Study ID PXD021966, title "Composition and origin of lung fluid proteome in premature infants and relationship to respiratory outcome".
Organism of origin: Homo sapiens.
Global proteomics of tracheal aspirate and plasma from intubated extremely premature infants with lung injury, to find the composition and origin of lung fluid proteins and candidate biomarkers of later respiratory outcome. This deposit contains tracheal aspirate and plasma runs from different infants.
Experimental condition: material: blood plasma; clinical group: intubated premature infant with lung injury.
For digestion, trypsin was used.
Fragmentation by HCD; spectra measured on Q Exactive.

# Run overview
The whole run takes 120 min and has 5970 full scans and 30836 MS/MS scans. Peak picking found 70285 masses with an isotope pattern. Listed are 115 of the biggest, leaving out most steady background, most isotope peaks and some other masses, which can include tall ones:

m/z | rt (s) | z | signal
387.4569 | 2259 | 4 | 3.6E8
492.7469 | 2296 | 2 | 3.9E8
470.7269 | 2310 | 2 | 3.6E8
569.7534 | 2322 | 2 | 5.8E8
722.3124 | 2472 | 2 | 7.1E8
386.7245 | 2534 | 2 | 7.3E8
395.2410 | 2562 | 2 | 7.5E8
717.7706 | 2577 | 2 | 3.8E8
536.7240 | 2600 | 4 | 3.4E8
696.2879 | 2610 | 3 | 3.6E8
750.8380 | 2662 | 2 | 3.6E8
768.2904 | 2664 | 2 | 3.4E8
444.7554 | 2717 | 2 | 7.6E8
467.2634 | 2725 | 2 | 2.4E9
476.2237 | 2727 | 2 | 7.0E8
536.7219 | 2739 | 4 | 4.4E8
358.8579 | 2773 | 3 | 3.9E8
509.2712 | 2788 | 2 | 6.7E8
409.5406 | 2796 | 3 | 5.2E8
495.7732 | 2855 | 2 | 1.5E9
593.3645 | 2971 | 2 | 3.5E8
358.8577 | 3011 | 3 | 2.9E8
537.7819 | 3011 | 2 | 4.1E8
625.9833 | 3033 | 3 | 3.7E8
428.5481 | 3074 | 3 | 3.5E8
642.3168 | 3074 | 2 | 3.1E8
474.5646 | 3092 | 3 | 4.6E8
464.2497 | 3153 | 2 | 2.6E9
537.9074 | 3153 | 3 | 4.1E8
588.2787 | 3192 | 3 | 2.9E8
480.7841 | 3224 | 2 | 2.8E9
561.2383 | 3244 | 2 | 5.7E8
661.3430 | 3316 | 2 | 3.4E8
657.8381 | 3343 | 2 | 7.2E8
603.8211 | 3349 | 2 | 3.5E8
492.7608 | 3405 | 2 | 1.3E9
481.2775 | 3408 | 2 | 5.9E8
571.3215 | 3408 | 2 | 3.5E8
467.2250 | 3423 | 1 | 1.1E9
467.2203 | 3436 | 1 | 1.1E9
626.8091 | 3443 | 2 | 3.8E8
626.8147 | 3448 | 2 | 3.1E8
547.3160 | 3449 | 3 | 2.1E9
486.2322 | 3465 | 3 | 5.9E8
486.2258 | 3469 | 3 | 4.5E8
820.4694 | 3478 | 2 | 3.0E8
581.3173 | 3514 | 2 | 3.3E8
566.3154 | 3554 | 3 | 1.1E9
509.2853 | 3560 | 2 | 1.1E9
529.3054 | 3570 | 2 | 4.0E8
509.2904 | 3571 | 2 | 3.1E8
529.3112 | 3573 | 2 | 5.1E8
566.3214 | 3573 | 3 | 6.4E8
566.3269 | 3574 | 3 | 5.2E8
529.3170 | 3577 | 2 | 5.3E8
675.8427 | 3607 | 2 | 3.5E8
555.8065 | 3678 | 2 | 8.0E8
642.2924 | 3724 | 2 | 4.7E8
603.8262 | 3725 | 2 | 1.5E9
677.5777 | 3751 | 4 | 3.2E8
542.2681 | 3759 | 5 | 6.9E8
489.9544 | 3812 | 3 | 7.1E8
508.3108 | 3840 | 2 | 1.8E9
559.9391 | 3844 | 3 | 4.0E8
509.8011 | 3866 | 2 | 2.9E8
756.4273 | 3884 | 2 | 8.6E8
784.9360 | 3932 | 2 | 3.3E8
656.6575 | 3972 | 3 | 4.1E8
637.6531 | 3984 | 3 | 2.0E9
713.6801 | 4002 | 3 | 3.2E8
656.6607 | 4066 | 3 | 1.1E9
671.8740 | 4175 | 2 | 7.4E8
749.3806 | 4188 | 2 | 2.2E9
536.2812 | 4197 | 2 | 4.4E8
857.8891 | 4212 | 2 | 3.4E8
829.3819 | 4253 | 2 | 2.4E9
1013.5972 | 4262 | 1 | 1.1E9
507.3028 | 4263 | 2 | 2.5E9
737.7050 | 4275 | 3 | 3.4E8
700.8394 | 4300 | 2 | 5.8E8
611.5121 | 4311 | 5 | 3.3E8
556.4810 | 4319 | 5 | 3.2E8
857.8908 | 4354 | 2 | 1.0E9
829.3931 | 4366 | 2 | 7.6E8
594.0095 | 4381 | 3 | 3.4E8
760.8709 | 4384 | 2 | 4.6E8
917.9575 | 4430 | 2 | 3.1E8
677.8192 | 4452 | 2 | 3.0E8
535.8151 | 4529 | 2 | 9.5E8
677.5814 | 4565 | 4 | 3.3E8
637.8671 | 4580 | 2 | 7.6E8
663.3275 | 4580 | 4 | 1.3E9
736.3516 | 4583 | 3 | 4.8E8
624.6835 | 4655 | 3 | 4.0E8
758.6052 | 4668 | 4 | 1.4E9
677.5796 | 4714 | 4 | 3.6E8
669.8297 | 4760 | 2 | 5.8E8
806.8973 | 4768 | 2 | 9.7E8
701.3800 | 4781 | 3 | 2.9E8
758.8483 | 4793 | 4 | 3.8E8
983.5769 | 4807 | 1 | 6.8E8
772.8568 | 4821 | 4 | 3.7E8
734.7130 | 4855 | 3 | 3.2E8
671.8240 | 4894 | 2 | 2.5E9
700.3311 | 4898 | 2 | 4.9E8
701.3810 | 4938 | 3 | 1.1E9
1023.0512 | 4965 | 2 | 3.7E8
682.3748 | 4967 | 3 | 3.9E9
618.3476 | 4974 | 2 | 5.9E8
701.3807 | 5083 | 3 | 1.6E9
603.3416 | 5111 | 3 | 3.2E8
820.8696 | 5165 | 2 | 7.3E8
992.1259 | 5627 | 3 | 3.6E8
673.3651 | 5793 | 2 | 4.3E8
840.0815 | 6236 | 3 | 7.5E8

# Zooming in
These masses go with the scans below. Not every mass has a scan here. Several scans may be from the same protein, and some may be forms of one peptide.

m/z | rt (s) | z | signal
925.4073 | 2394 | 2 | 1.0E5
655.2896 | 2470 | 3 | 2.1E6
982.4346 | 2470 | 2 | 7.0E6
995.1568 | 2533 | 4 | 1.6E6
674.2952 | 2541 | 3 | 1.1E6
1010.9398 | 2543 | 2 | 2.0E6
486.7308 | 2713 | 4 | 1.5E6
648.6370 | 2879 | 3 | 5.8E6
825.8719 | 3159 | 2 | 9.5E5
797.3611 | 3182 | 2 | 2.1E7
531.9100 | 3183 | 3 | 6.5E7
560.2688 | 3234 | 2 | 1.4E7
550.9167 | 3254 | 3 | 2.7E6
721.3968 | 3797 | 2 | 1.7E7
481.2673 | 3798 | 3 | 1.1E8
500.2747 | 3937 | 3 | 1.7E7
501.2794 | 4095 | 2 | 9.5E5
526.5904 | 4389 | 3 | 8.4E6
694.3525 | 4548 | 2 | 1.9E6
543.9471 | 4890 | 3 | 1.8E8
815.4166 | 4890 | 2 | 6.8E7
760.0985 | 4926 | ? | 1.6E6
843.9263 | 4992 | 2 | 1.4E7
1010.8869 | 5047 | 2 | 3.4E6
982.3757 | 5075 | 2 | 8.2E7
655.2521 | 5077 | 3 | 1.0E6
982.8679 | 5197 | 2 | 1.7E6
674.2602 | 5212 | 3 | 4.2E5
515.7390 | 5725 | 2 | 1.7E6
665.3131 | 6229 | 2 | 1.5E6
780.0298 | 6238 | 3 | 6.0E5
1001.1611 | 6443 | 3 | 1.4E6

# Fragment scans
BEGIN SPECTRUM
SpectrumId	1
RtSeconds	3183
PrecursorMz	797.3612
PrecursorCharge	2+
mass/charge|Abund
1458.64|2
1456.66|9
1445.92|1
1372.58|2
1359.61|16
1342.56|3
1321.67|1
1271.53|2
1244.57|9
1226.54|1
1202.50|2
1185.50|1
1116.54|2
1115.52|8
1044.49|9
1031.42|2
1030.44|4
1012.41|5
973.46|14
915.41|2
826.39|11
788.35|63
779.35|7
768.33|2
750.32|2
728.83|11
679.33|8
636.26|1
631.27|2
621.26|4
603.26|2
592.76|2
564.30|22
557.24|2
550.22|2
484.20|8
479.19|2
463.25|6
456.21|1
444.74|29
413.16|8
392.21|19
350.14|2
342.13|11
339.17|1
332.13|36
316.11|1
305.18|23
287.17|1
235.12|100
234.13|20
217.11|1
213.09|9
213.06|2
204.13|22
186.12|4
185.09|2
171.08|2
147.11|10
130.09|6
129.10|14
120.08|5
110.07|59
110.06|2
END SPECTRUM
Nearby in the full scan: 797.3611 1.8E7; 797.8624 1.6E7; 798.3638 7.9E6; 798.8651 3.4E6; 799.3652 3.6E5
Best match: HPDEAAFFDTASTGK, probability 0.99
Protein: Fibrinogen alpha chain (FGA, P02671)
Interpreted peaks: {"Imm-H": 110.07, "Imm-F": 120.08, "y(1)-H2O": 129.10, "y(1)-NH3": 130.09, "y(1)": 147.11, "PD-CO internal": 185.09, "y(2)-H2O": 186.12, "y(2)": 204.13, "PD internal": 213.09, "b(2)-H2O": 217.11, "b(2)": 235.12, "y(3)-H2O": 287.17, "y(3)": 305.18, "DEA internal": 316.11, "b(3)-H2O": 332.13, "PDE internal": 342.13, "b(3)": 350.14, "y(4)": 392.21, "PDEA internal": 413.16, "y(5)": 463.25, "b(4)": 479.19, "PDEAA internal": 484.20, "b(5)": 550.22, "b(10)-H2O(2+)": 557.24, "y(6)": 564.30, "b(11)-H2O(2+)": 592.76, "b(6)": 621.26, "PDEAAF internal": 631.27, "b(12)-H2O(2+)": 636.26, "y(7)": 679.33, "y(14)(2+)": 728.83, "b(7)-H2O": 750.32, "b(7)": 768.33, "parent-H2O(2+)": 788.35, "y(8)": 826.39, "y(9)": 973.46, "b(9)-H2O": 1012.41, "b(9)": 1030.44, "y(10)": 1044.49, "b(11)": 1202.50, "y(12)": 1244.57, "b(12)-H2O": 1271.53, "y(13)-NH3": 1342.56, "y(13)": 1359.61, "b(13)-H2O": 1372.58, "y(14)": 1456.66}

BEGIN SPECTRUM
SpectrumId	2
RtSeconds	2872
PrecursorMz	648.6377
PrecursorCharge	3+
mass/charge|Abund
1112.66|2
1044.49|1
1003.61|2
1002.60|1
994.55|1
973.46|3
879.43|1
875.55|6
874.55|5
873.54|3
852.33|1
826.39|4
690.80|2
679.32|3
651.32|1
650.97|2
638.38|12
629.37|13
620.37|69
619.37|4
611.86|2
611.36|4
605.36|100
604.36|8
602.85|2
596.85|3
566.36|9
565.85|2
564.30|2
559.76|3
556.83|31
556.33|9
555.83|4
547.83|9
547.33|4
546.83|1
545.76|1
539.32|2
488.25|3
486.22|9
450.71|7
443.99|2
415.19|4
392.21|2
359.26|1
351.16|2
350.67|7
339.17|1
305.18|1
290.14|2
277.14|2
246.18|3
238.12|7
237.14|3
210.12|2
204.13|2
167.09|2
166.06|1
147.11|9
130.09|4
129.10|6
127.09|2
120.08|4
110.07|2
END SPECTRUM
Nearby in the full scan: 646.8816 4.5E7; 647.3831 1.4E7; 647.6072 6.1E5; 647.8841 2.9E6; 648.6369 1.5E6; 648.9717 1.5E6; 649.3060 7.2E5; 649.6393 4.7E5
Best match: HRH[+57.0215]PDEAAFFDTASTGK, probability 0.45 or [+57.0215]-HRHPDEAAFFDTASTGK, probability 0.15 or H[+57.0215]RHPDEAAFFDTASTGK, probability 0.15
Positional isomers that this scan does not fully resolve.
Protein: Fibrinogen alpha chain (FGA, P02671), if the peptide is right
Interpreted peaks (first sequence): {"Imm-H": 110.07, "Imm-F": 120.08, "y(1)-H2O": 129.10, "y(1)-NH3": 130.09, "y(1)": 147.11, "y(2)": 204.13, "b(2)-NH3": 277.14, "y(3)": 305.18, "b(5)(2+)": 350.67, "y(4)": 392.21, "b(6)(2+)": 415.19, "b(7)(2+)": 450.71, "b(8)(2+)": 486.22, "b(3)": 488.25, "b(9)(2+)": 559.76, "y(6)": 564.30, "y(7)": 679.32, "b(11)(2+)": 690.80, "y(8)": 826.39, "y(9)": 973.46, "y(10)": 1044.49}

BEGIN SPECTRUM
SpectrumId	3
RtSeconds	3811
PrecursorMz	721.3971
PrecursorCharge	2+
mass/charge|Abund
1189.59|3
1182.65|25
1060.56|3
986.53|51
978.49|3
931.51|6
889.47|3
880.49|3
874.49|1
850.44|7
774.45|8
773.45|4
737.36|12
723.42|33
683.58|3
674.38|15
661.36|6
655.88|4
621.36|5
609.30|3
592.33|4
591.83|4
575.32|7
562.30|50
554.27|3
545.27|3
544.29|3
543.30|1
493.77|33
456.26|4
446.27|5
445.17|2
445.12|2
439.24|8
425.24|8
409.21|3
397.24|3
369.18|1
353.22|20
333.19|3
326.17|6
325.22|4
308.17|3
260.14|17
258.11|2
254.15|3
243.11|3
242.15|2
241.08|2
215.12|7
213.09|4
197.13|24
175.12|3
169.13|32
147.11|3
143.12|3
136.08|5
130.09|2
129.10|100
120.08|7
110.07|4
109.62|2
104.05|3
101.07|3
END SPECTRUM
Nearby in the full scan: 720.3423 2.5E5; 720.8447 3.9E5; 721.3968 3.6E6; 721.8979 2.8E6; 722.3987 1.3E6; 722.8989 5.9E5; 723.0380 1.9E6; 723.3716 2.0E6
Best match: MKPVPDLVPGNFK, probability 0.99
Protein: Fibrinogen alpha chain (FGA, P02671)
Interpreted peaks: {"Imm-M": 104.05, "Imm-F": 120.08, "y(1)-H2O": 129.10, "y(1)-NH3": 130.09, "y(1)": 147.11, "b(2)-NH3": 243.11, "VPG internal": 254.15, "b(2)": 260.14, "KPV internal": 325.22, "PDL internal": 326.17, "VPDL internal": 425.24, "b(4)-NH3": 439.24, "b(4)": 456.26, "y(9)(2+)": 493.77, "y(10)(2+)": 543.30, "y(5)-NH3": 545.27, "y(5)": 562.30, "y(11)(2+)": 591.83, "y(11)(2+) 13C": 592.33, "PVPDLV internal": 621.36, "y(12)(2+)": 655.88, "y(6)": 661.36, "y(7)": 774.45, "b(8)": 880.49, "y(9)": 986.53, "y(11)": 1182.65}

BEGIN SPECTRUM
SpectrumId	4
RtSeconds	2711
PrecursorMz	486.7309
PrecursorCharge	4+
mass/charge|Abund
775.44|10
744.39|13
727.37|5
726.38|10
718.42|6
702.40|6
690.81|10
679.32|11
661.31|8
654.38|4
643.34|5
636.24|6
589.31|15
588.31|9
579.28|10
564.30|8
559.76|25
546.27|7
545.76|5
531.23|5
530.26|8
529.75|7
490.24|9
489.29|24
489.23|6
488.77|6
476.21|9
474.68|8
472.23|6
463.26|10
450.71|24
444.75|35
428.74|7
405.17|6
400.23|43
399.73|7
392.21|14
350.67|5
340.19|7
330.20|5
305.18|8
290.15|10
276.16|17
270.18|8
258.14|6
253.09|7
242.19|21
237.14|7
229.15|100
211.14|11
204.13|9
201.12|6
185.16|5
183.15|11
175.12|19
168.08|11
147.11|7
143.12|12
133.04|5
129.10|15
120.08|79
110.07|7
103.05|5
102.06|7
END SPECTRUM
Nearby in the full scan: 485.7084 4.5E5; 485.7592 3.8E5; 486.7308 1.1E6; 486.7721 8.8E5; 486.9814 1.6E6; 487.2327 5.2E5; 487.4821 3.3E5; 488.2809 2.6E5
Best match: HRH[+57.0215]PDEAAFFDTASTGK, probability 0.25 or [+57.0215]-HRHPDEAAFFDTASTGK, probability 0.20 or H[+57.0215]RHPDEAAFFDTASTGK, probability 0.20 or HRHPD[+57.0215]EAAFFDTASTGK, probability 0.05
Positional isomers that this scan does not fully resolve.
Protein: Fibrinogen alpha chain (FGA, P02671), if the peptide is right
Interpreted peaks (first sequence): {"Imm-E": 102.06, "Imm-H": 110.07, "Imm-F": 120.08, "y(1)-H2O": 129.10, "y(1)": 147.11, "y(2)": 204.13, "b(2)-H2O": 276.16, "y(3)": 305.18, "b(5)(2+)": 350.67, "y(4)": 392.21, "b(7)(2+)": 450.71, "y(5)": 463.26, "b(9)(2+)": 559.76, "y(6)": 564.30, "y(7)-H2O": 661.31, "y(7)": 679.32, "b(11)(2+)": 690.81}

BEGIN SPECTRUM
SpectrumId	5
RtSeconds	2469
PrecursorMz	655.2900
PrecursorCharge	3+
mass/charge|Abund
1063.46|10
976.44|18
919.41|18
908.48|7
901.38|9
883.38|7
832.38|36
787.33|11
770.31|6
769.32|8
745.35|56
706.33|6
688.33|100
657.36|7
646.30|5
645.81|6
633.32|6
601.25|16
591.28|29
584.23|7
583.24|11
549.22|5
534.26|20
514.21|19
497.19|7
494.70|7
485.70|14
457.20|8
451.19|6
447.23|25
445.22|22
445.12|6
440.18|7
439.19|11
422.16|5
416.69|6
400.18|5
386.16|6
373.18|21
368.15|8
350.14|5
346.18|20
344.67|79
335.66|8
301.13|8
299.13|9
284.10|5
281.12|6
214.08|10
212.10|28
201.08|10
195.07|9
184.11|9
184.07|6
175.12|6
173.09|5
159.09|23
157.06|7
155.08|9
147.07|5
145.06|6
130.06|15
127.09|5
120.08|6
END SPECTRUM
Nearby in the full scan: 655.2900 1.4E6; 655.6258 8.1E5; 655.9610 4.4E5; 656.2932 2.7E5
Best match: NPSSAGSWNSGSSGPGSTGNR, probability 0.99
Protein: Fibrinogen alpha chain (FGA, P02671)
Interpreted peaks: {"GP-CO internal": 127.09, "GS internal": 145.06, "GP internal": 155.08, "Imm-W": 159.09, "y(1)": 175.12, "a(2)": 184.11, "b(2)-NH3": 195.07, "b(2)": 212.10, "b(3)-H2O": 281.12, "b(3)": 299.13, "WN internal": 301.13, "y(7)-H2O(2+)": 335.66, "y(7)(2+)": 344.67, "y(3)": 346.18, "b(4)-H2O": 368.15, "y(8)(2+)": 373.18, "b(4)": 386.16, "PSSAG internal": 400.18, "y(9)(2+)": 416.69, "b(5)-H2O": 439.19, "y(4)": 447.23, "b(5)": 457.20, "b(6)-NH3": 497.19, "y(5)": 534.26, "b(7)-H2O": 583.24, "b(7)-NH3": 584.23, "y(6)": 591.28, "b(7)": 601.25, "y(7)": 688.33, "y(8)": 745.35, "b(8)-H2O": 769.32, "b(8)": 787.33, "y(9)": 832.38, "b(9)": 901.38, "y(10)": 919.41, "y(11)": 976.44, "y(12)": 1063.46}

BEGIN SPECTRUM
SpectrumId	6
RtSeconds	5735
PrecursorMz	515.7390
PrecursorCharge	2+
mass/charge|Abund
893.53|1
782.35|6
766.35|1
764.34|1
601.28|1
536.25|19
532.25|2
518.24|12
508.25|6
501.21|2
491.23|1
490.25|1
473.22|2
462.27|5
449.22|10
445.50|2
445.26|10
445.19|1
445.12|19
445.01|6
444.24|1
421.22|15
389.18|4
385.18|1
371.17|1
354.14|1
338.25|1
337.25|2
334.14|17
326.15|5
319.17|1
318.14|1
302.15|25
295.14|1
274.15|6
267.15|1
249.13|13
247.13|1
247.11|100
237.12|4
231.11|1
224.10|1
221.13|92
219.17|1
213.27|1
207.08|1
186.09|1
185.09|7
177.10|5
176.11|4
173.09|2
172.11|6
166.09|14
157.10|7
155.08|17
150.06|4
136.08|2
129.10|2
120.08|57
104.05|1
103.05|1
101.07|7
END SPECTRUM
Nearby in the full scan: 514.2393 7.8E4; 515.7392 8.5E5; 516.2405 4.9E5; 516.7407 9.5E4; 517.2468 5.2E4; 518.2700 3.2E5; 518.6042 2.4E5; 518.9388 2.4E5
Best match: TFPGFFSPM, probability 0.95
Protein: Fibrinogen alpha chain (FGA, P02671)
Interpreted peaks: {"Imm-M": 104.05, "Imm-F": 120.08, "y(1)": 150.06, "PG internal": 155.08, "SP-CO internal": 157.10, "SP internal": 185.09, "a(2)": 221.13, "b(2)-H2O": 231.11, "y(2)": 247.11, "b(2)": 249.13, "FF-CO internal": 267.15, "FF internal": 295.14, "FPG internal": 302.15, "y(3)": 334.14, "b(4)-H2O": 385.18, "FPGF internal": 449.22, "b(5)-H2O": 532.25, "PGFFS internal": 536.25, "y(7)-H2O": 764.34, "b(7)-H2O": 766.35, "y(7)": 782.35}

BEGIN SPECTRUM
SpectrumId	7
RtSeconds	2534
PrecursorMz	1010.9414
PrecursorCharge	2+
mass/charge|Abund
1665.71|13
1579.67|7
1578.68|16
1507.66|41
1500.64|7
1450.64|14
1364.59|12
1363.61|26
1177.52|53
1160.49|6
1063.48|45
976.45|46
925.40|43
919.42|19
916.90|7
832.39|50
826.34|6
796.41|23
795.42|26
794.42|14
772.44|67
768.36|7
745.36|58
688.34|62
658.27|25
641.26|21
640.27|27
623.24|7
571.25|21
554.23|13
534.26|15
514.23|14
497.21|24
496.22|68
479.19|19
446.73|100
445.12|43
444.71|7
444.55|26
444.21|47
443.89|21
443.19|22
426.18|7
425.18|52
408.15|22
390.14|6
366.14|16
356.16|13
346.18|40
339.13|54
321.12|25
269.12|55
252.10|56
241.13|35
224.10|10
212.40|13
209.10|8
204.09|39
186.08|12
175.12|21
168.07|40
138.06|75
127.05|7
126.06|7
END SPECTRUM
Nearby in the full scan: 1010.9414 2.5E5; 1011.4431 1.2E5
Against scan 5, this peptide measures about 57.02 Da heavier. Recurring here: scan 5's y(1), y(3), y(5), y(7), y(8), y(9), y(10) and y(11). Shifted by that mass: that scan's b(2) to 269.12, b(3) to 356.16, b(4) to 443.19, b(5) to 514.23, b(7) to 658.27.
Best match: [+57.0215]-NPSSAGSWNSGSSGPGSTGNR, probability 0.70
Protein: Fibrinogen alpha chain (FGA, P02671), if the peptide is right
Interpreted peaks: {"y(1)": 175.12, "a(2)": 241.13, "b(2)-NH3": 252.10, "b(2)": 269.12, "b(3)-NH3": 339.13, "y(3)": 346.18, "b(3)": 356.16, "b(4)-H2O": 425.18, "b(4)": 443.19, "b(5)-H2O": 496.22, "b(5)": 514.23, "y(5)": 534.26, "b(6)-NH3": 554.23, "b(6)": 571.25, "b(7)-H2O": 640.27, "b(7)": 658.27, "y(7)": 688.34, "y(8)": 745.36, "b(8)-H2O": 826.34, "y(9)": 832.39, "y(20)-NH3(2+)": 916.90, "y(10)": 919.42, "y(20)(2+)": 925.40, "y(11)": 976.45, "y(12)": 1063.48, "y(13)-NH3": 1160.49, "y(13)": 1177.52, "y(14)": 1363.61, "y(15)": 1450.64, "y(16)": 1507.66, "y(17)": 1578.68, "y(18)": 1665.71}

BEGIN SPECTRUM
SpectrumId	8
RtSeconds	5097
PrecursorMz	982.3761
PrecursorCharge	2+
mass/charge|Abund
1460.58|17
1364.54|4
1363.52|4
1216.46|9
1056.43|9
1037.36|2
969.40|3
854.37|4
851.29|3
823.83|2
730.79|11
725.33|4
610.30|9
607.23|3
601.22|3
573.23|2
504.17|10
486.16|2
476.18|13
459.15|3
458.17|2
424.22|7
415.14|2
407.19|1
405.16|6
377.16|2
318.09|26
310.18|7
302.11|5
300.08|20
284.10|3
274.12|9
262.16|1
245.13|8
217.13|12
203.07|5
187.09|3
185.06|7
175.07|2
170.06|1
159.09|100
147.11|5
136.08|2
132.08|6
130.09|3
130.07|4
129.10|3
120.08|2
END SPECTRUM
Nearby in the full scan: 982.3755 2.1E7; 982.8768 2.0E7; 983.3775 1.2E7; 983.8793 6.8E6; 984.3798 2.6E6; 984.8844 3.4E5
Best match: DSDWPFC[+57.0215]SDEDWNYK, probability 0.99
Protein: Fibrinogen alpha chain (FGA, P02671)
Interpreted peaks: {"Imm-F": 120.08, "y(1)-H2O": 129.10, "y(1)-NH3": 130.09, "Imm-Y": 136.08, "y(1)": 147.11, "Imm-W": 159.09, "a(2)": 175.07, "b(2)-H2O": 185.06, "b(2)": 203.07, "PF-CO internal": 217.13, "PF internal": 245.13, "DW-CO internal": 274.12, "b(3)-H2O": 300.08, "DW internal": 302.11, "y(2)": 310.18, "b(3)": 318.09, "PFC[+57.0215] internal": 405.16, "y(3)-NH3": 407.19, "y(3)": 424.22, "a(4)": 476.18, "b(4)-H2O": 486.16, "b(4)": 504.17, "a(5)": 573.23, "b(5)": 601.22, "y(4)": 610.30, "y(5)": 725.33, "y(11)(2+)": 730.79, "y(12)(2+)": 823.83, "y(6)": 854.37, "y(7)": 969.40, "y(8)": 1056.43, "y(9)": 1216.46, "y(10)": 1363.52, "y(11)": 1460.58}

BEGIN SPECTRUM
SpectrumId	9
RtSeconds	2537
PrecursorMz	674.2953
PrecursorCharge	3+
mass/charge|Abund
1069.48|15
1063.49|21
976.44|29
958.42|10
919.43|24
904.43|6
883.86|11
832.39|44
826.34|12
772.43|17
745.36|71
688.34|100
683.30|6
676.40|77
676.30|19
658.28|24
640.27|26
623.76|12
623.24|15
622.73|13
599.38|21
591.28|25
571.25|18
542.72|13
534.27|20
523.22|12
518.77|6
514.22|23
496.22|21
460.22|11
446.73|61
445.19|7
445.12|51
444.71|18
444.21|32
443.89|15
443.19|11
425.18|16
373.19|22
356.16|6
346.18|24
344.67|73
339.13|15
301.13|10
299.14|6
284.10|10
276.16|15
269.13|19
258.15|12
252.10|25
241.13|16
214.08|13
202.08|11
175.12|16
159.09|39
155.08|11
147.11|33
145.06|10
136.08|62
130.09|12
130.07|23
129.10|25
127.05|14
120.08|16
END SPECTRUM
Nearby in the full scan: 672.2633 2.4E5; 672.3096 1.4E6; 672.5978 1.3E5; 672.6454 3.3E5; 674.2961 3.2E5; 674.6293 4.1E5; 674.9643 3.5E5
Relative to scan 5, this peptide measures about 57.02 Da heavier. Shared peaks include scan 5's y(6), y(7), y(7)(2+), y(8), y(8)(2+), y(9), y(10) and y(11). Moved by the same mass: that scan's b(2) to 269.13, b(3) to 356.16, b(4) to 443.19, b(5) to 514.22, b(7) to 658.28.
Best match: [+57.0215]-NPSSAGSWNSGSSGPGSTGNR, probability 0.70
Protein: Fibrinogen alpha chain (FGA, P02671), if the peptide is right
Interpreted peaks: {"GS-H2O internal": 127.05, "GS internal": 145.06, "GP internal": 155.08, "Imm-W": 159.09, "y(1)": 175.12, "NS internal": 202.08, "a(2)": 241.13, "b(2)-NH3": 252.10, "b(2)": 269.13, "WN internal": 301.13, "b(3)-NH3": 339.13, "y(7)(2+)": 344.67, "y(3)": 346.18, "b(3)": 356.16, "y(8)(2+)": 373.19, "b(4)-H2O": 425.18, "b(4)": 443.19, "y(10)(2+)": 460.22, "b(5)-H2O": 496.22, "b(5)": 514.22, "y(5)": 534.27, "b(6)": 571.25, "y(6)": 591.28, "b(7)-H2O": 640.27, "b(7)": 658.28, "y(7)": 688.34, "y(8)": 745.36, "b(8)-H2O": 826.34, "y(9)": 832.39, "y(10)": 919.43, "b(9)": 958.42, "y(11)": 976.44, "y(12)": 1063.49}

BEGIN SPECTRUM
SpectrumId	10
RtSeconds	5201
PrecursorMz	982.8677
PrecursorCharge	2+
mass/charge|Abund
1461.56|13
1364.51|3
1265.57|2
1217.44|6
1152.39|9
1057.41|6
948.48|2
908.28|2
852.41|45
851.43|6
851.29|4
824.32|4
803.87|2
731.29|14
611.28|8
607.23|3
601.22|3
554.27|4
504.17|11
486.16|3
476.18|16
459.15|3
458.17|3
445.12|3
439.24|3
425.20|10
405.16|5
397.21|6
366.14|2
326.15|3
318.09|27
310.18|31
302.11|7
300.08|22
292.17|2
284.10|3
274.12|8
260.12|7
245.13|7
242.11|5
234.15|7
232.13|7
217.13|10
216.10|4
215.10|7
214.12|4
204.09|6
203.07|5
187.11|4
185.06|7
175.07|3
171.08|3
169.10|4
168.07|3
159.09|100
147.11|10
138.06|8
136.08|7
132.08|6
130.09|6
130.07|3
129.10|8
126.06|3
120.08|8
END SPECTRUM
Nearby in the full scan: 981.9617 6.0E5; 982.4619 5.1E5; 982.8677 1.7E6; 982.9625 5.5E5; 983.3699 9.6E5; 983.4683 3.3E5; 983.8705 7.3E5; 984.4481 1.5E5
Relative to scan 8, the neutral mass is about 0.98 Da heavier. Recurring here: scan 8's b(2), b(3), b(4), b(5), y(1) and y(2). Shifted by that mass: scan 8's y(3) to 425.20, y(4) to 611.28, y(8) to 1057.41, y(9) to 1217.44, y(10) to 1364.51.
Best match: DSDWPFC[+57.0215]SDEDWN[+0.9840]YK, probability 0.99
Protein: Fibrinogen alpha chain (FGA, P02671)
Interpreted peaks: {"Imm-F": 120.08, "y(1)-H2O": 129.10, "y(1)-NH3": 130.09, "Imm-Y": 136.08, "y(1)": 147.11, "Imm-W": 159.09, "a(2)": 175.07, "b(2)-H2O": 185.06, "b(2)": 203.07, "PF-CO internal": 217.13, "PF internal": 245.13, "DW-CO internal": 274.12, "y(2)-H2O": 292.17, "b(3)-H2O": 300.08, "DW internal": 302.11, "y(2)": 310.18, "b(3)": 318.09, "PFC[+57.0215] internal": 405.16, "y(3)": 425.20, "a(4)": 476.18, "b(4)-H2O": 486.16, "b(4)": 504.17, "b(5)": 601.22, "y(4)": 611.28, "y(11)(2+)": 731.29, "y(12)(2+)": 824.32, "y(8)": 1057.41, "y(9)": 1217.44, "y(10)": 1364.51, "y(11)": 1461.56}

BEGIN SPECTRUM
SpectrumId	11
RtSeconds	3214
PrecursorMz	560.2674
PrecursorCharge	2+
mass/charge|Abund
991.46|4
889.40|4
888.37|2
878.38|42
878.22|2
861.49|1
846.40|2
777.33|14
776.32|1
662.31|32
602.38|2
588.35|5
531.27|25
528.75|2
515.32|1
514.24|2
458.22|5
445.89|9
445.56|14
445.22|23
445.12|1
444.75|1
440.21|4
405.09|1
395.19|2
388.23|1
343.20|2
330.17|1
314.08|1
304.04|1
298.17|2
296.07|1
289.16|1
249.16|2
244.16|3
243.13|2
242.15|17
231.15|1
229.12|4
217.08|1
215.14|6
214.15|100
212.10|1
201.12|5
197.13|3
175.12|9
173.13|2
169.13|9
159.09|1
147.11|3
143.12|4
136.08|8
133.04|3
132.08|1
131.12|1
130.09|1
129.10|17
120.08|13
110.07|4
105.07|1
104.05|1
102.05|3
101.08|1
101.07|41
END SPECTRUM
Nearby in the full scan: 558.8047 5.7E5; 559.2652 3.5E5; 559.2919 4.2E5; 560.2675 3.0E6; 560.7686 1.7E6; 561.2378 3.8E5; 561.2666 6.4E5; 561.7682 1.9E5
Best match: [+57.0215]-ALTDMPQMR, probability 0.85
Protein: Fibrinogen alpha chain (FGA, P02671)
Interpreted peaks: {"a(1)": 101.07, "Imm-M": 104.05, "y(1)": 175.12, "LT-H2O internal": 197.13, "a(2)": 214.15, "LT internal": 215.14, "TD internal": 217.08, "b(2)": 242.15, "b(3)": 343.20, "b(4)-H2O": 440.21, "b(4)": 458.22, "y(4)-NH3": 514.24, "y(4)": 531.27, "y(5)": 662.31, "y(6)": 777.33, "y(7)": 878.38, "y(8)": 991.46}

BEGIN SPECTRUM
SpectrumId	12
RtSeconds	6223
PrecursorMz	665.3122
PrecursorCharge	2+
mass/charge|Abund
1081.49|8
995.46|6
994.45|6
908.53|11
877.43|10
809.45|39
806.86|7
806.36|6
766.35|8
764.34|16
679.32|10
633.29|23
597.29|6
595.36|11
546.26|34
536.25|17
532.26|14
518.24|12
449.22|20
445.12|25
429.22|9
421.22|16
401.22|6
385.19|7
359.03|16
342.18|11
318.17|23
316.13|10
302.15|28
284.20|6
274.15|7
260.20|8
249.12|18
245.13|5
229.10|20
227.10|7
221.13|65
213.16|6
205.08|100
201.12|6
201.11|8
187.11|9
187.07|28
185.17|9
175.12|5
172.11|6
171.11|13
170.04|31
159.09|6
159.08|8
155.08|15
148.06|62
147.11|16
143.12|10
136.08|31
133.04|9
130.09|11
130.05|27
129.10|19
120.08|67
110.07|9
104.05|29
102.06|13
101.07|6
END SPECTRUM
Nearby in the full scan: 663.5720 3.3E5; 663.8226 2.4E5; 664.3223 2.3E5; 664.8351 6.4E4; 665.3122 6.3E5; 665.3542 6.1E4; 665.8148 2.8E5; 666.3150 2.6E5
Compared with scan 6, this peptide measures about 299.15 Da heavier. Recurring here: scan 6's b(2). Moved by the same mass: scan 6's y(2) to 546.26 (y(5) here), y(3) to 633.29 (y(6) here).
Best match: TFPGFFSPMLGE, probability 0.99
Protein: Fibrinogen alpha chain (FGA, P02671)
Interpreted peaks: {"Imm-E": 102.06, "Imm-M": 104.05, "Imm-F": 120.08, "y(1)-H2O": 130.05, "LG-CO internal": 143.12, "y(1)": 148.06, "PG internal": 155.08, "LG internal": 171.11, "y(2)-H2O": 187.07, "PM-CO internal": 201.11, "y(2)": 205.08, "a(2)": 221.13, "PM internal": 229.10, "FP internal": 245.13, "b(2)": 249.12, "FPG internal": 302.15, "SPM internal": 316.13, "y(3)": 318.17, "PML internal": 342.18, "b(4)-H2O": 385.19, "SPML internal": 429.22, "FPGF internal": 449.22, "b(5)-H2O": 532.26, "PGFFS internal": 536.25, "y(5)": 546.26, "y(6)": 633.29, "b(6)-H2O": 679.32, "b(7)-H2O": 766.35, "b(9)-H2O": 994.45, "b(9)-H2O 13C": 995.46}

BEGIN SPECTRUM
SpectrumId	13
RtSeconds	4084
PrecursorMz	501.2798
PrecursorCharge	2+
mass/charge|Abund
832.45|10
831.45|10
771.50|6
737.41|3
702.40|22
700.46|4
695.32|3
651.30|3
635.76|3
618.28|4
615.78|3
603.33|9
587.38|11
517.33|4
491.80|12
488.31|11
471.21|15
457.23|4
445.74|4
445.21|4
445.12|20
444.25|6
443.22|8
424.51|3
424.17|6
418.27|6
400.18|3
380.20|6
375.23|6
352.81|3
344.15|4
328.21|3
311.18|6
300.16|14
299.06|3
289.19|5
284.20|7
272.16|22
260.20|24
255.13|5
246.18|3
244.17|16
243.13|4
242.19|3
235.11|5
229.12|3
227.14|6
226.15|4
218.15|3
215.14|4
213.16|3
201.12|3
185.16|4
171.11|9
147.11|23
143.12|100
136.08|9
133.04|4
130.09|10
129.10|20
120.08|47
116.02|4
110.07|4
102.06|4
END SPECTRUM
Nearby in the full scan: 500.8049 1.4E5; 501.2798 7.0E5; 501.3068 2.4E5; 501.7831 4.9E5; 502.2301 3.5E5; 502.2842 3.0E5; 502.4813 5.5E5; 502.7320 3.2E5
Best match: [+57.0215]-LEVDIDIK, probability 0.85
Protein: Fibrinogen alpha chain (FGA, P02671)
Interpreted peaks: {"Imm-E": 102.06, "y(1)-H2O": 129.10, "y(1)-NH3": 130.09, "a(1)": 143.12, "y(1)": 147.11, "b(1)": 171.11, "EV-CO internal": 201.12, "EV internal": 229.12, "y(2)-H2O": 242.19, "y(2)": 260.20, "a(2)": 272.16, "b(2)": 300.16, "EVD internal": 344.15, "y(3)": 375.23, "VDID internal": 443.22, "EVDI internal": 457.23, "y(4)": 488.31, "y(5)": 603.33, "y(6)": 702.40, "y(7)": 831.45, "y(7) 13C": 832.45}

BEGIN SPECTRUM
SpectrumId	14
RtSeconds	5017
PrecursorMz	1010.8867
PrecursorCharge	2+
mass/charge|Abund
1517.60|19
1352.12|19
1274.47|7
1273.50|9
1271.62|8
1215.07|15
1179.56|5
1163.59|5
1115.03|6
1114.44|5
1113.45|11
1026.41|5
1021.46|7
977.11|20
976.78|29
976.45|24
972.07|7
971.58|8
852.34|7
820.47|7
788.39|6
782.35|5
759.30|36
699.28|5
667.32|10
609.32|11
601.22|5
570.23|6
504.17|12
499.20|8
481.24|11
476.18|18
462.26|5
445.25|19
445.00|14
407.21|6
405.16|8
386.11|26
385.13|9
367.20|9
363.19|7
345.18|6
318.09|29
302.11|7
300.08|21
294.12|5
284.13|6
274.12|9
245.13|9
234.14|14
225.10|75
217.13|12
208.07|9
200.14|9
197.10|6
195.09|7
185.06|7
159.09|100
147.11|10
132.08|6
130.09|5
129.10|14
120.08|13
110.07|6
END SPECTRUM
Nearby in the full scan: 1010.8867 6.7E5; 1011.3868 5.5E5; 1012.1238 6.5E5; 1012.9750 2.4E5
Best match: no confident match

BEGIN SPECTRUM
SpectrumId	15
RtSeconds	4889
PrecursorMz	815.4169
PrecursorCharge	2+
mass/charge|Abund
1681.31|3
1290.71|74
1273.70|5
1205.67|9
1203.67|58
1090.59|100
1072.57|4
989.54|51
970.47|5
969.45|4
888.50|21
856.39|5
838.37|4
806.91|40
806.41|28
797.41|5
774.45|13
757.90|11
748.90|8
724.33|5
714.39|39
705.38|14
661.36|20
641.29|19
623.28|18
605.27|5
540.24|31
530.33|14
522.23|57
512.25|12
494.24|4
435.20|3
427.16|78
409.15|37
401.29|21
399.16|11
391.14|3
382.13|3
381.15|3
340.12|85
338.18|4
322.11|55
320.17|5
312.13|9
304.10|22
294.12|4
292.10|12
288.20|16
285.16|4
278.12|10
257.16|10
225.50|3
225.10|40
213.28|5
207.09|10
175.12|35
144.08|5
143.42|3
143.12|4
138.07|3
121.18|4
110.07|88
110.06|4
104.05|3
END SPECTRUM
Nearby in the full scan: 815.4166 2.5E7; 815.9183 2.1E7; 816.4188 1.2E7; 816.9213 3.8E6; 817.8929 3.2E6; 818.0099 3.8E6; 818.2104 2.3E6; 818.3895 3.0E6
Best match: DSHSLTTNIMEILR, probability 0.99
Protein: Fibrinogen alpha chain (FGA, P02671)
Interpreted peaks: {"Imm-M": 104.05, "Imm-H": 110.07, "y(1)": 175.12, "SH-H2O internal": 207.09, "SH internal": 225.10, "y(2)": 288.20, "a(3)": 312.13, "HSL-H2O internal": 320.17, "b(3)-H2O": 322.11, "HSL internal": 338.18, "b(3)": 340.12, "a(4)": 399.16, "y(3)": 401.29, "b(4)-H2O": 409.15, "b(4)": 427.16, "a(5)": 512.25, "b(5)-H2O": 522.23, "y(4)": 530.33, "b(5)": 540.24, "b(6)-H2O": 623.28, "b(6)": 641.29, "y(5)": 661.36, "y(12)-H2O(2+)": 705.38, "y(12)(2+)": 714.39, "b(7)-H2O": 724.33, "y(13)-H2O(2+)": 748.90, "y(13)(2+)": 757.90, "y(6)": 774.45, "parent-H2O(2+)": 806.41, "parent-NH3(2+)": 806.91, "b(8)-H2O": 838.37, "b(8)": 856.39, "y(7)": 888.50, "b(9)": 969.45, "y(8)": 989.54, "y(9)-H2O": 1072.57, "y(9)": 1090.59, "y(10)": 1203.67, "y(11)": 1290.71}

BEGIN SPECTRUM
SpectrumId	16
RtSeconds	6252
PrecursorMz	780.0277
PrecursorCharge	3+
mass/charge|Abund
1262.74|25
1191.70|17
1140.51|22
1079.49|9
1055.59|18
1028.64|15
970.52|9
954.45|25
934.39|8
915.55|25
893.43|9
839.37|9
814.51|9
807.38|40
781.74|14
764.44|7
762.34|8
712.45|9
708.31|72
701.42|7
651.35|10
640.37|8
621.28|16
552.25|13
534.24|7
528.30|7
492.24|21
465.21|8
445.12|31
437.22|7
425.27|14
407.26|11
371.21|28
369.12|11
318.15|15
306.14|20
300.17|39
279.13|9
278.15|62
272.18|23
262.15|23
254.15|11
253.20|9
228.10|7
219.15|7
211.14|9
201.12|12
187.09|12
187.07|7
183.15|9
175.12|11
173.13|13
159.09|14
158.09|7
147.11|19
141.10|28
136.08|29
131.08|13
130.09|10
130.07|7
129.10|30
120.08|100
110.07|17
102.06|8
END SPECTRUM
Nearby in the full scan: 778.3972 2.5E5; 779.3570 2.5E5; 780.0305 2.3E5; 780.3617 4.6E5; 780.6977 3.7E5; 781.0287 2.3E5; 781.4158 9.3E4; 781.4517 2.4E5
Best match: [+57.0215]-TFP[+15.9949]GFFSPMLGEFVSETESR, probability 0.30 or [+57.0215]-TFPGFFSPM[+15.9949]LGEFVSETESR, probability 0.05
Positional isomers that this scan does not fully resolve.
Protein: Fibrinogen alpha chain (FGA, P02671), if the peptide is right
Interpreted peaks (first sequence): {"Imm-E": 102.06, "Imm-F": 120.08, "a(1)": 131.08, "y(1)-NH3": 158.09, "y(1)": 175.12, "y(2)": 262.15, "a(2)": 278.15, "b(2)": 306.14, "FP[+15.9949]G internal": 318.15, "FP[+15.9949]GF internal": 465.21, "y(4)": 492.24, "P[+15.9949]GFFS internal": 552.25, "y(5)": 621.28, "y(6)": 708.31, "y(7)": 807.38, "b(7)-H2O": 839.37, "y(10)": 1140.51}

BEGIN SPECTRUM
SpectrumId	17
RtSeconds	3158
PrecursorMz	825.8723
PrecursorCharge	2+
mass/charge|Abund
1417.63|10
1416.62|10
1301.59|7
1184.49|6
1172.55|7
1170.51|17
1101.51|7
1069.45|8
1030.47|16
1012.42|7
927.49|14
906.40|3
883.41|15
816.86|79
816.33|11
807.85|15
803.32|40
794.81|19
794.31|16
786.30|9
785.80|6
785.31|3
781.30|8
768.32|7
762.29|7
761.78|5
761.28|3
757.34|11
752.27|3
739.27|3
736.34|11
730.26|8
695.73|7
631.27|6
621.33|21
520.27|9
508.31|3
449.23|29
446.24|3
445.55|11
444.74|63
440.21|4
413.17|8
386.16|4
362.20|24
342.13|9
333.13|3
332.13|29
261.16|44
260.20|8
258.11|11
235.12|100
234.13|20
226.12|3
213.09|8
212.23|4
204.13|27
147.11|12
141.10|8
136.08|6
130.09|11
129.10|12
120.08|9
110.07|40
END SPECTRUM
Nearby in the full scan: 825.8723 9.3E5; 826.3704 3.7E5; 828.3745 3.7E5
Best match: unidentified

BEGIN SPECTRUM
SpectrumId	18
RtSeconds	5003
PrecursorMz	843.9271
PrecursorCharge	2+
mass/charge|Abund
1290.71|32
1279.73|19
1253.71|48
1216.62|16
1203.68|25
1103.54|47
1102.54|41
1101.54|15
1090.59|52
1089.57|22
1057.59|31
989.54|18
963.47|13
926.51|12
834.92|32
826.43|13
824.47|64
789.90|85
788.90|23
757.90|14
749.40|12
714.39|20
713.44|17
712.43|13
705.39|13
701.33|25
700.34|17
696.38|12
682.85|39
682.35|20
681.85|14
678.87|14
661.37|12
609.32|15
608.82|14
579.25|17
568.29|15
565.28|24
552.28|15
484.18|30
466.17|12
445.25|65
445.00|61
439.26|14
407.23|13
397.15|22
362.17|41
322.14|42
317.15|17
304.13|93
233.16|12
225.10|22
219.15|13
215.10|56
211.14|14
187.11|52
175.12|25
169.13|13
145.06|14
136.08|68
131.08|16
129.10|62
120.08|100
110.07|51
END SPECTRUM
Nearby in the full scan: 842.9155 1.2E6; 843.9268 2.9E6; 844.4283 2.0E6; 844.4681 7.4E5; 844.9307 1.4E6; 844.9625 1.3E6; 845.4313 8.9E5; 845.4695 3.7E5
Compared with scan 15, the neutral mass is about 57.02 Da heavier. Recurring here: scan 15's y(1), y(5), y(8), y(9), y(10), y(11), y(12)(2+) and y(13)(2+). Shifted by that mass: scan 15's b(3) to 397.15, b(4) to 484.18.
Best match: D[+57.0215]SHSLTTNIMEILR, probability 0.65 or [+57.0215]-DSHSLTTNIMEILR, probability 0.20
Positional isomers that this scan does not fully resolve.
Protein: Fibrinogen alpha chain (FGA, P02671)
Interpreted peaks (first sequence): {"Imm-H": 110.07, "a(1)": 145.06, "y(1)": 175.12, "b(3)": 397.15, "b(4)-H2O": 466.17, "b(4)": 484.18, "b(5)-H2O": 579.25, "y(5)": 661.37, "y(12)-H2O(2+)": 705.39, "y(12)(2+)": 714.39, "y(13)-NH3(2+)": 749.40, "y(13)(2+)": 757.90, "parent-H2O(2+)": 834.92, "y(8)": 989.54, "y(9)": 1090.59, "y(10)": 1203.68, "y(11)": 1290.71}

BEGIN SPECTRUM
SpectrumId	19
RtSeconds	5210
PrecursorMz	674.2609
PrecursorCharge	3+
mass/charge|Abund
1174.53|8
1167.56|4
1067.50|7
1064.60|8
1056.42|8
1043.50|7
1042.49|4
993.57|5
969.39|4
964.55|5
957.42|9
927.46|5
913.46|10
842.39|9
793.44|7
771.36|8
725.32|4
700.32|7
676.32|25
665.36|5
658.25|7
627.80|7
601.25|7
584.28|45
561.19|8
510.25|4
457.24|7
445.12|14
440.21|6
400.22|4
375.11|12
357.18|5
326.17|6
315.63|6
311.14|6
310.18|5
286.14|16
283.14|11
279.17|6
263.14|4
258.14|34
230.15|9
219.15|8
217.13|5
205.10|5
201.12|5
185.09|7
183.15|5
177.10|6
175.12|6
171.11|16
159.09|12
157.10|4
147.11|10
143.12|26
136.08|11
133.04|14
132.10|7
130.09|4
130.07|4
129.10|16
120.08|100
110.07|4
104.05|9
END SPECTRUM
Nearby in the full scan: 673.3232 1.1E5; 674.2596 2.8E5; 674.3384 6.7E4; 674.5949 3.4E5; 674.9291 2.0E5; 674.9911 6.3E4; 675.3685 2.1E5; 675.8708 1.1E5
Against scan 8, the neutral mass is about 57.02 Da heavier. Shared peaks include that scan's y(1), y(2), y(5), y(7) and y(8). Shifted by that mass: scan 8's b(3) to 375.11, b(4) to 561.19, b(5) to 658.25.
Best match: [+57.0215]-DSDWPFC[+57.0215]SDEDWNYK, probability 0.55 or DSD[+57.0215]WPFC[+57.0215]SDEDWNYK, probability 0.05 or D[+57.0215]SDWPFC[+57.0215]SDEDWNYK, probability 0.05
Positional isomers that this scan does not fully resolve.
Protein: Fibrinogen alpha chain (FGA, P02671), if the peptide is right
Interpreted peaks (first sequence): {"Imm-F": 120.08, "y(1)-H2O": 129.10, "y(1)-NH3": 130.09, "Imm-C(cam)": 133.04, "Imm-Y": 136.08, "y(1)": 147.11, "Imm-W": 159.09, "y(2)": 310.18, "b(3)": 375.11, "b(4)": 561.19, "b(5)": 658.25, "y(5)": 725.32, "y(7)": 969.39, "y(8)": 1056.42}

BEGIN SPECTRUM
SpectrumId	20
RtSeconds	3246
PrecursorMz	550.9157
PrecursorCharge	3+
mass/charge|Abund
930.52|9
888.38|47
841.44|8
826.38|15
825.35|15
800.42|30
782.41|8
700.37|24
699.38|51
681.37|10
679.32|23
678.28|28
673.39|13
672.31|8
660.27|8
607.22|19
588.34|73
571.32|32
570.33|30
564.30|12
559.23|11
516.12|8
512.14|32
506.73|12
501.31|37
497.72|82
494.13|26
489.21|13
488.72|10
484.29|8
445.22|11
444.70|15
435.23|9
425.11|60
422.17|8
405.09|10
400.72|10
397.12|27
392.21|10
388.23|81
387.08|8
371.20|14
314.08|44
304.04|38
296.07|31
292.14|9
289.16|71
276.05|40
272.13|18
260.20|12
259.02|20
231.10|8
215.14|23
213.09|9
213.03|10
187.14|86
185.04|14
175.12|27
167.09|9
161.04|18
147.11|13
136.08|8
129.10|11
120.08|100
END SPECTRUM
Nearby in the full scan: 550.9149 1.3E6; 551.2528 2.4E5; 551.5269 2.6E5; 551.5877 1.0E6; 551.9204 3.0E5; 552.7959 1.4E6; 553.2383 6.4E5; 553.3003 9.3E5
Best match: H[+57.0215]PDEAAFFDTASTGK, probability 0.30 or [+57.0215]-HPDEAAFFDTASTGK, probability 0.05
Positional isomers that this scan does not fully resolve.
Protein: Fibrinogen alpha chain (FGA, P02671), if the peptide is right
Interpreted peaks (first sequence): {"Imm-F": 120.08, "y(1)-H2O": 129.10, "y(1)": 147.11, "a(1)": 167.09, "b(2)": 292.14, "y(4)": 392.21, "y(6)": 564.30, "b(6)-H2O": 660.27, "b(6)": 678.28, "y(7)": 679.32, "b(7)": 825.35}

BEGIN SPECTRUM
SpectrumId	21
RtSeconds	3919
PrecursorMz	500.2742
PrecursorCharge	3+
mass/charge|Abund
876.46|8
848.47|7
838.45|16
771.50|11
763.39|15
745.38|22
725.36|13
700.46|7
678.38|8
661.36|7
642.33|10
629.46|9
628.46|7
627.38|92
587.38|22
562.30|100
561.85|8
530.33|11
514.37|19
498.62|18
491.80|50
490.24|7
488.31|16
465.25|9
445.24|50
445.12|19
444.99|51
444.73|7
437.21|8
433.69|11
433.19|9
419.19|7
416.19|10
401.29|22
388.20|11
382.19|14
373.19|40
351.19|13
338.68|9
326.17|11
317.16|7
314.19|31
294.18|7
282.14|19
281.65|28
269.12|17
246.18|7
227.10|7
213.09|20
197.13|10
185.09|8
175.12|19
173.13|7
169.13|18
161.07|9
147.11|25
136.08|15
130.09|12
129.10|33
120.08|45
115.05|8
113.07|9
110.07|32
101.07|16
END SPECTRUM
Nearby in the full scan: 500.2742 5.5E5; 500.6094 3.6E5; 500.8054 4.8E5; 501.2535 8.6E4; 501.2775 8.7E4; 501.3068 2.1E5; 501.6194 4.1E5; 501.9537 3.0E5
Relative to scan 3, the neutral mass is about 57.02 Da heavier. The peaks in common include scan 3's y(1), y(5) and y(6). Shifted by that mass: that scan's b(2) to 317.16.
Best match: [+57.0215]-MKPVPDLVPGNFK, probability 0.60 or MK[+57.0215]PVPDLVPGNFK, probability 0.10
Positional isomers that this scan does not fully resolve.
Protein: Fibrinogen alpha chain (FGA, P02671), if the peptide is right
Interpreted peaks (first sequence): {"Imm-F": 120.08, "y(1)-H2O": 129.10, "y(1)-NH3": 130.09, "y(1)": 147.11, "a(1)": 161.07, "PGN internal": 269.12, "y(5)(2+)": 281.65, "y(2)": 294.18, "b(2)": 317.16, "PDL internal": 326.17, "PGNF internal": 416.19, "y(8)(2+)": 445.24, "y(4)": 465.25, "y(5)": 562.30, "y(6)": 661.36, "b(6)": 725.36, "b(7)": 838.45}

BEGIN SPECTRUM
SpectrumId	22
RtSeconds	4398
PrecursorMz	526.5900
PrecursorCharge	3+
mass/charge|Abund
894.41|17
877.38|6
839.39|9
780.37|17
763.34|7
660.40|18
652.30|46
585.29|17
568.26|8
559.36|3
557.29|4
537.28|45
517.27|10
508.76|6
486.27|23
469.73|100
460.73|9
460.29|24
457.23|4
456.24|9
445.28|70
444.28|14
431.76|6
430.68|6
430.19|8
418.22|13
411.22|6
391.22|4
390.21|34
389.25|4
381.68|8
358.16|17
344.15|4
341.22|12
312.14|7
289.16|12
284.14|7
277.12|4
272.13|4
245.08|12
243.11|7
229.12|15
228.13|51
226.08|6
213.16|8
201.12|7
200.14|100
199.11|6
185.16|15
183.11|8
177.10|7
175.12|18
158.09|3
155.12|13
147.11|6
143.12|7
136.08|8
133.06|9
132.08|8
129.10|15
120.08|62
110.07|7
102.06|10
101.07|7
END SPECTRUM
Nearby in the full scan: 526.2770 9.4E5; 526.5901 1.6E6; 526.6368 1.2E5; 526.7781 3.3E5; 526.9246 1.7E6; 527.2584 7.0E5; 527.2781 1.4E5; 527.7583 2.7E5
Best match: [+57.0215]-GLIDEVNQDFTNR, probability 0.70
Protein: Fibrinogen alpha chain (FGA, P02671), if the peptide is right
Interpreted peaks: {"Imm-Q": 101.07, "Imm-E": 102.06, "Imm-F": 120.08, "y(1)-NH3": 158.09, "y(1)": 175.12, "a(2)": 200.14, "ID-CO internal": 201.12, "b(2)": 228.13, "ID internal": 229.12, "NQ internal": 243.11, "DE internal": 245.08, "y(2)-NH3": 272.13, "y(2)": 289.16, "b(3)": 341.22, "DEV internal": 344.15, "IDE internal": 358.16, "y(6)-H2O(2+)": 381.68, "y(3)": 390.21, "b(4)": 456.24, "y(4)": 537.28, "a(5)": 557.29, "b(5)": 585.29, "y(5)": 652.30, "y(6)-NH3": 763.34, "y(6)": 780.37, "y(7)-NH3": 877.38, "y(7)": 894.41}

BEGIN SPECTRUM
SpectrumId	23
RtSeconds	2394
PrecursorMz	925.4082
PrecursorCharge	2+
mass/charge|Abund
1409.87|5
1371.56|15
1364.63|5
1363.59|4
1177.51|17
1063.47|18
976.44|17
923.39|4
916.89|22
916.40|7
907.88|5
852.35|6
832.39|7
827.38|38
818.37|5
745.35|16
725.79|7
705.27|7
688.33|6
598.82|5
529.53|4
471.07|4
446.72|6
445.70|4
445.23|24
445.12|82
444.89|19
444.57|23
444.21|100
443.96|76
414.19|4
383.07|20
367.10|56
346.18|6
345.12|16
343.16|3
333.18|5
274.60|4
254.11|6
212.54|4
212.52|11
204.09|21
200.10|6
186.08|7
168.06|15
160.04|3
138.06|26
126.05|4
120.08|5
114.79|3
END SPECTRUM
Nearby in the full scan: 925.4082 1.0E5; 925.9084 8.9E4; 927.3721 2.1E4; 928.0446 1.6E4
Against scan 5, this peptide measures about 114.05 Da lighter. Shared peaks include scan 5's y(3), y(7), y(8), y(9), y(11) and y(12). Moved by the same mass: scan 5's b(5) to 343.16 (b(4) here).
Best match: PSSAGSWNSGSSGPGSTGNR, probability 0.90
Protein: Fibrinogen alpha chain (FGA, P02671)
Interpreted peaks: {"b(3)-H2O": 254.11, "b(4)": 343.16, "y(3)": 346.18, "y(7)": 688.33, "y(8)": 745.35, "y(9)": 832.39, "parent-H2O(2+)": 916.40, "parent-NH3(2+)": 916.89, "y(11)": 976.44, "y(12)": 1063.47, "y(13)": 1177.51, "y(14)": 1363.59}

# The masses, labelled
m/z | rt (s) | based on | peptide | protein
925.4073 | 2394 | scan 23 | PSSAGSWNSGSSGPGSTGNR | FGA
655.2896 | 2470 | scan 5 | NPSSAGSWNSGSSGPGSTGNR | FGA
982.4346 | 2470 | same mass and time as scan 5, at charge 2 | NPSSAGSWNSGSSGPGSTGNR | FGA
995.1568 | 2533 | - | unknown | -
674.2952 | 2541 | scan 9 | [+57.0215]-NPSSAGSWNSGSSGPGSTGNR (uncertain) | FGA, if the peptide is right
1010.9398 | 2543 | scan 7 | [+57.0215]-NPSSAGSWNSGSSGPGSTGNR (uncertain) | FGA, if the peptide is right
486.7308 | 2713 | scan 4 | HRH[+57.0215]PDEAAFFDTASTGK (only a guess) | FGA, if the peptide is right
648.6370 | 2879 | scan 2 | HRH[+57.0215]PDEAAFFDTASTGK (only a guess) | FGA, if the peptide is right
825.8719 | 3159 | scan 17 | unknown | -
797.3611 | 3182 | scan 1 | HPDEAAFFDTASTGK | FGA
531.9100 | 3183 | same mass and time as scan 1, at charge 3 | HPDEAAFFDTASTGK | FGA
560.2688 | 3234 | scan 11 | [+57.0215]-ALTDMPQMR | FGA
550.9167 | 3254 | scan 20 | H[+57.0215]PDEAAFFDTASTGK (only a guess) | FGA, if the peptide is right
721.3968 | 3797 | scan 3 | MKPVPDLVPGNFK | FGA
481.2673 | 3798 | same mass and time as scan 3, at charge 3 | MKPVPDLVPGNFK | FGA
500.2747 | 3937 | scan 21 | [+57.0215]-MKPVPDLVPGNFK (uncertain) | FGA, if the peptide is right
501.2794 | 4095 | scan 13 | [+57.0215]-LEVDIDIK | FGA
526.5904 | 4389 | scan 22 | [+57.0215]-GLIDEVNQDFTNR (uncertain) | FGA, if the peptide is right
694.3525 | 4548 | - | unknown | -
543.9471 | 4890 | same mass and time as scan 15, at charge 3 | DSHSLTTNIMEILR | FGA
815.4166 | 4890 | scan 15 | DSHSLTTNIMEILR | FGA
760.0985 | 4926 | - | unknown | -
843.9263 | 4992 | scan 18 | D[+57.0215]SHSLTTNIMEILR (site uncertain) | FGA
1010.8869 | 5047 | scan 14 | unknown | -
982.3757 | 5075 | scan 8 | DSDWPFC[+57.0215]SDEDWNYK | FGA
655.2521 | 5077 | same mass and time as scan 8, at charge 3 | DSDWPFC[+57.0215]SDEDWNYK | FGA
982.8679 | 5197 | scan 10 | DSDWPFC[+57.0215]SDEDWN[+0.9840]YK | FGA
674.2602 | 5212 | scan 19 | [+57.0215]-DSDWPFC[+57.0215]SDEDWNYK (uncertain) | FGA, if the peptide is right
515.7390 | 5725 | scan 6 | TFPGFFSPM | FGA
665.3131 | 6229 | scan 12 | TFPGFFSPMLGE | FGA
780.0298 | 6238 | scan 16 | [+57.0215]-TFP[+15.9949]GFFSPMLGEFVSETESR (only a guess) | FGA, if the peptide is right
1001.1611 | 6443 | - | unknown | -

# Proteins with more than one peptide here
- Scans 1, 3, 5, 6, 8, 10, 11, 12, 13, 15, 18 and 23: 10 peptides of Fibrinogen alpha chain (FGA, P02671). These scans cover residues 49-63, 101-114, 169-176, 226-238, 250-258, 288-308 and 513-539 of its 866 residues. Scans 2, 4, 7, 9, 16, 19, 20, 21 and 22 may belong here too.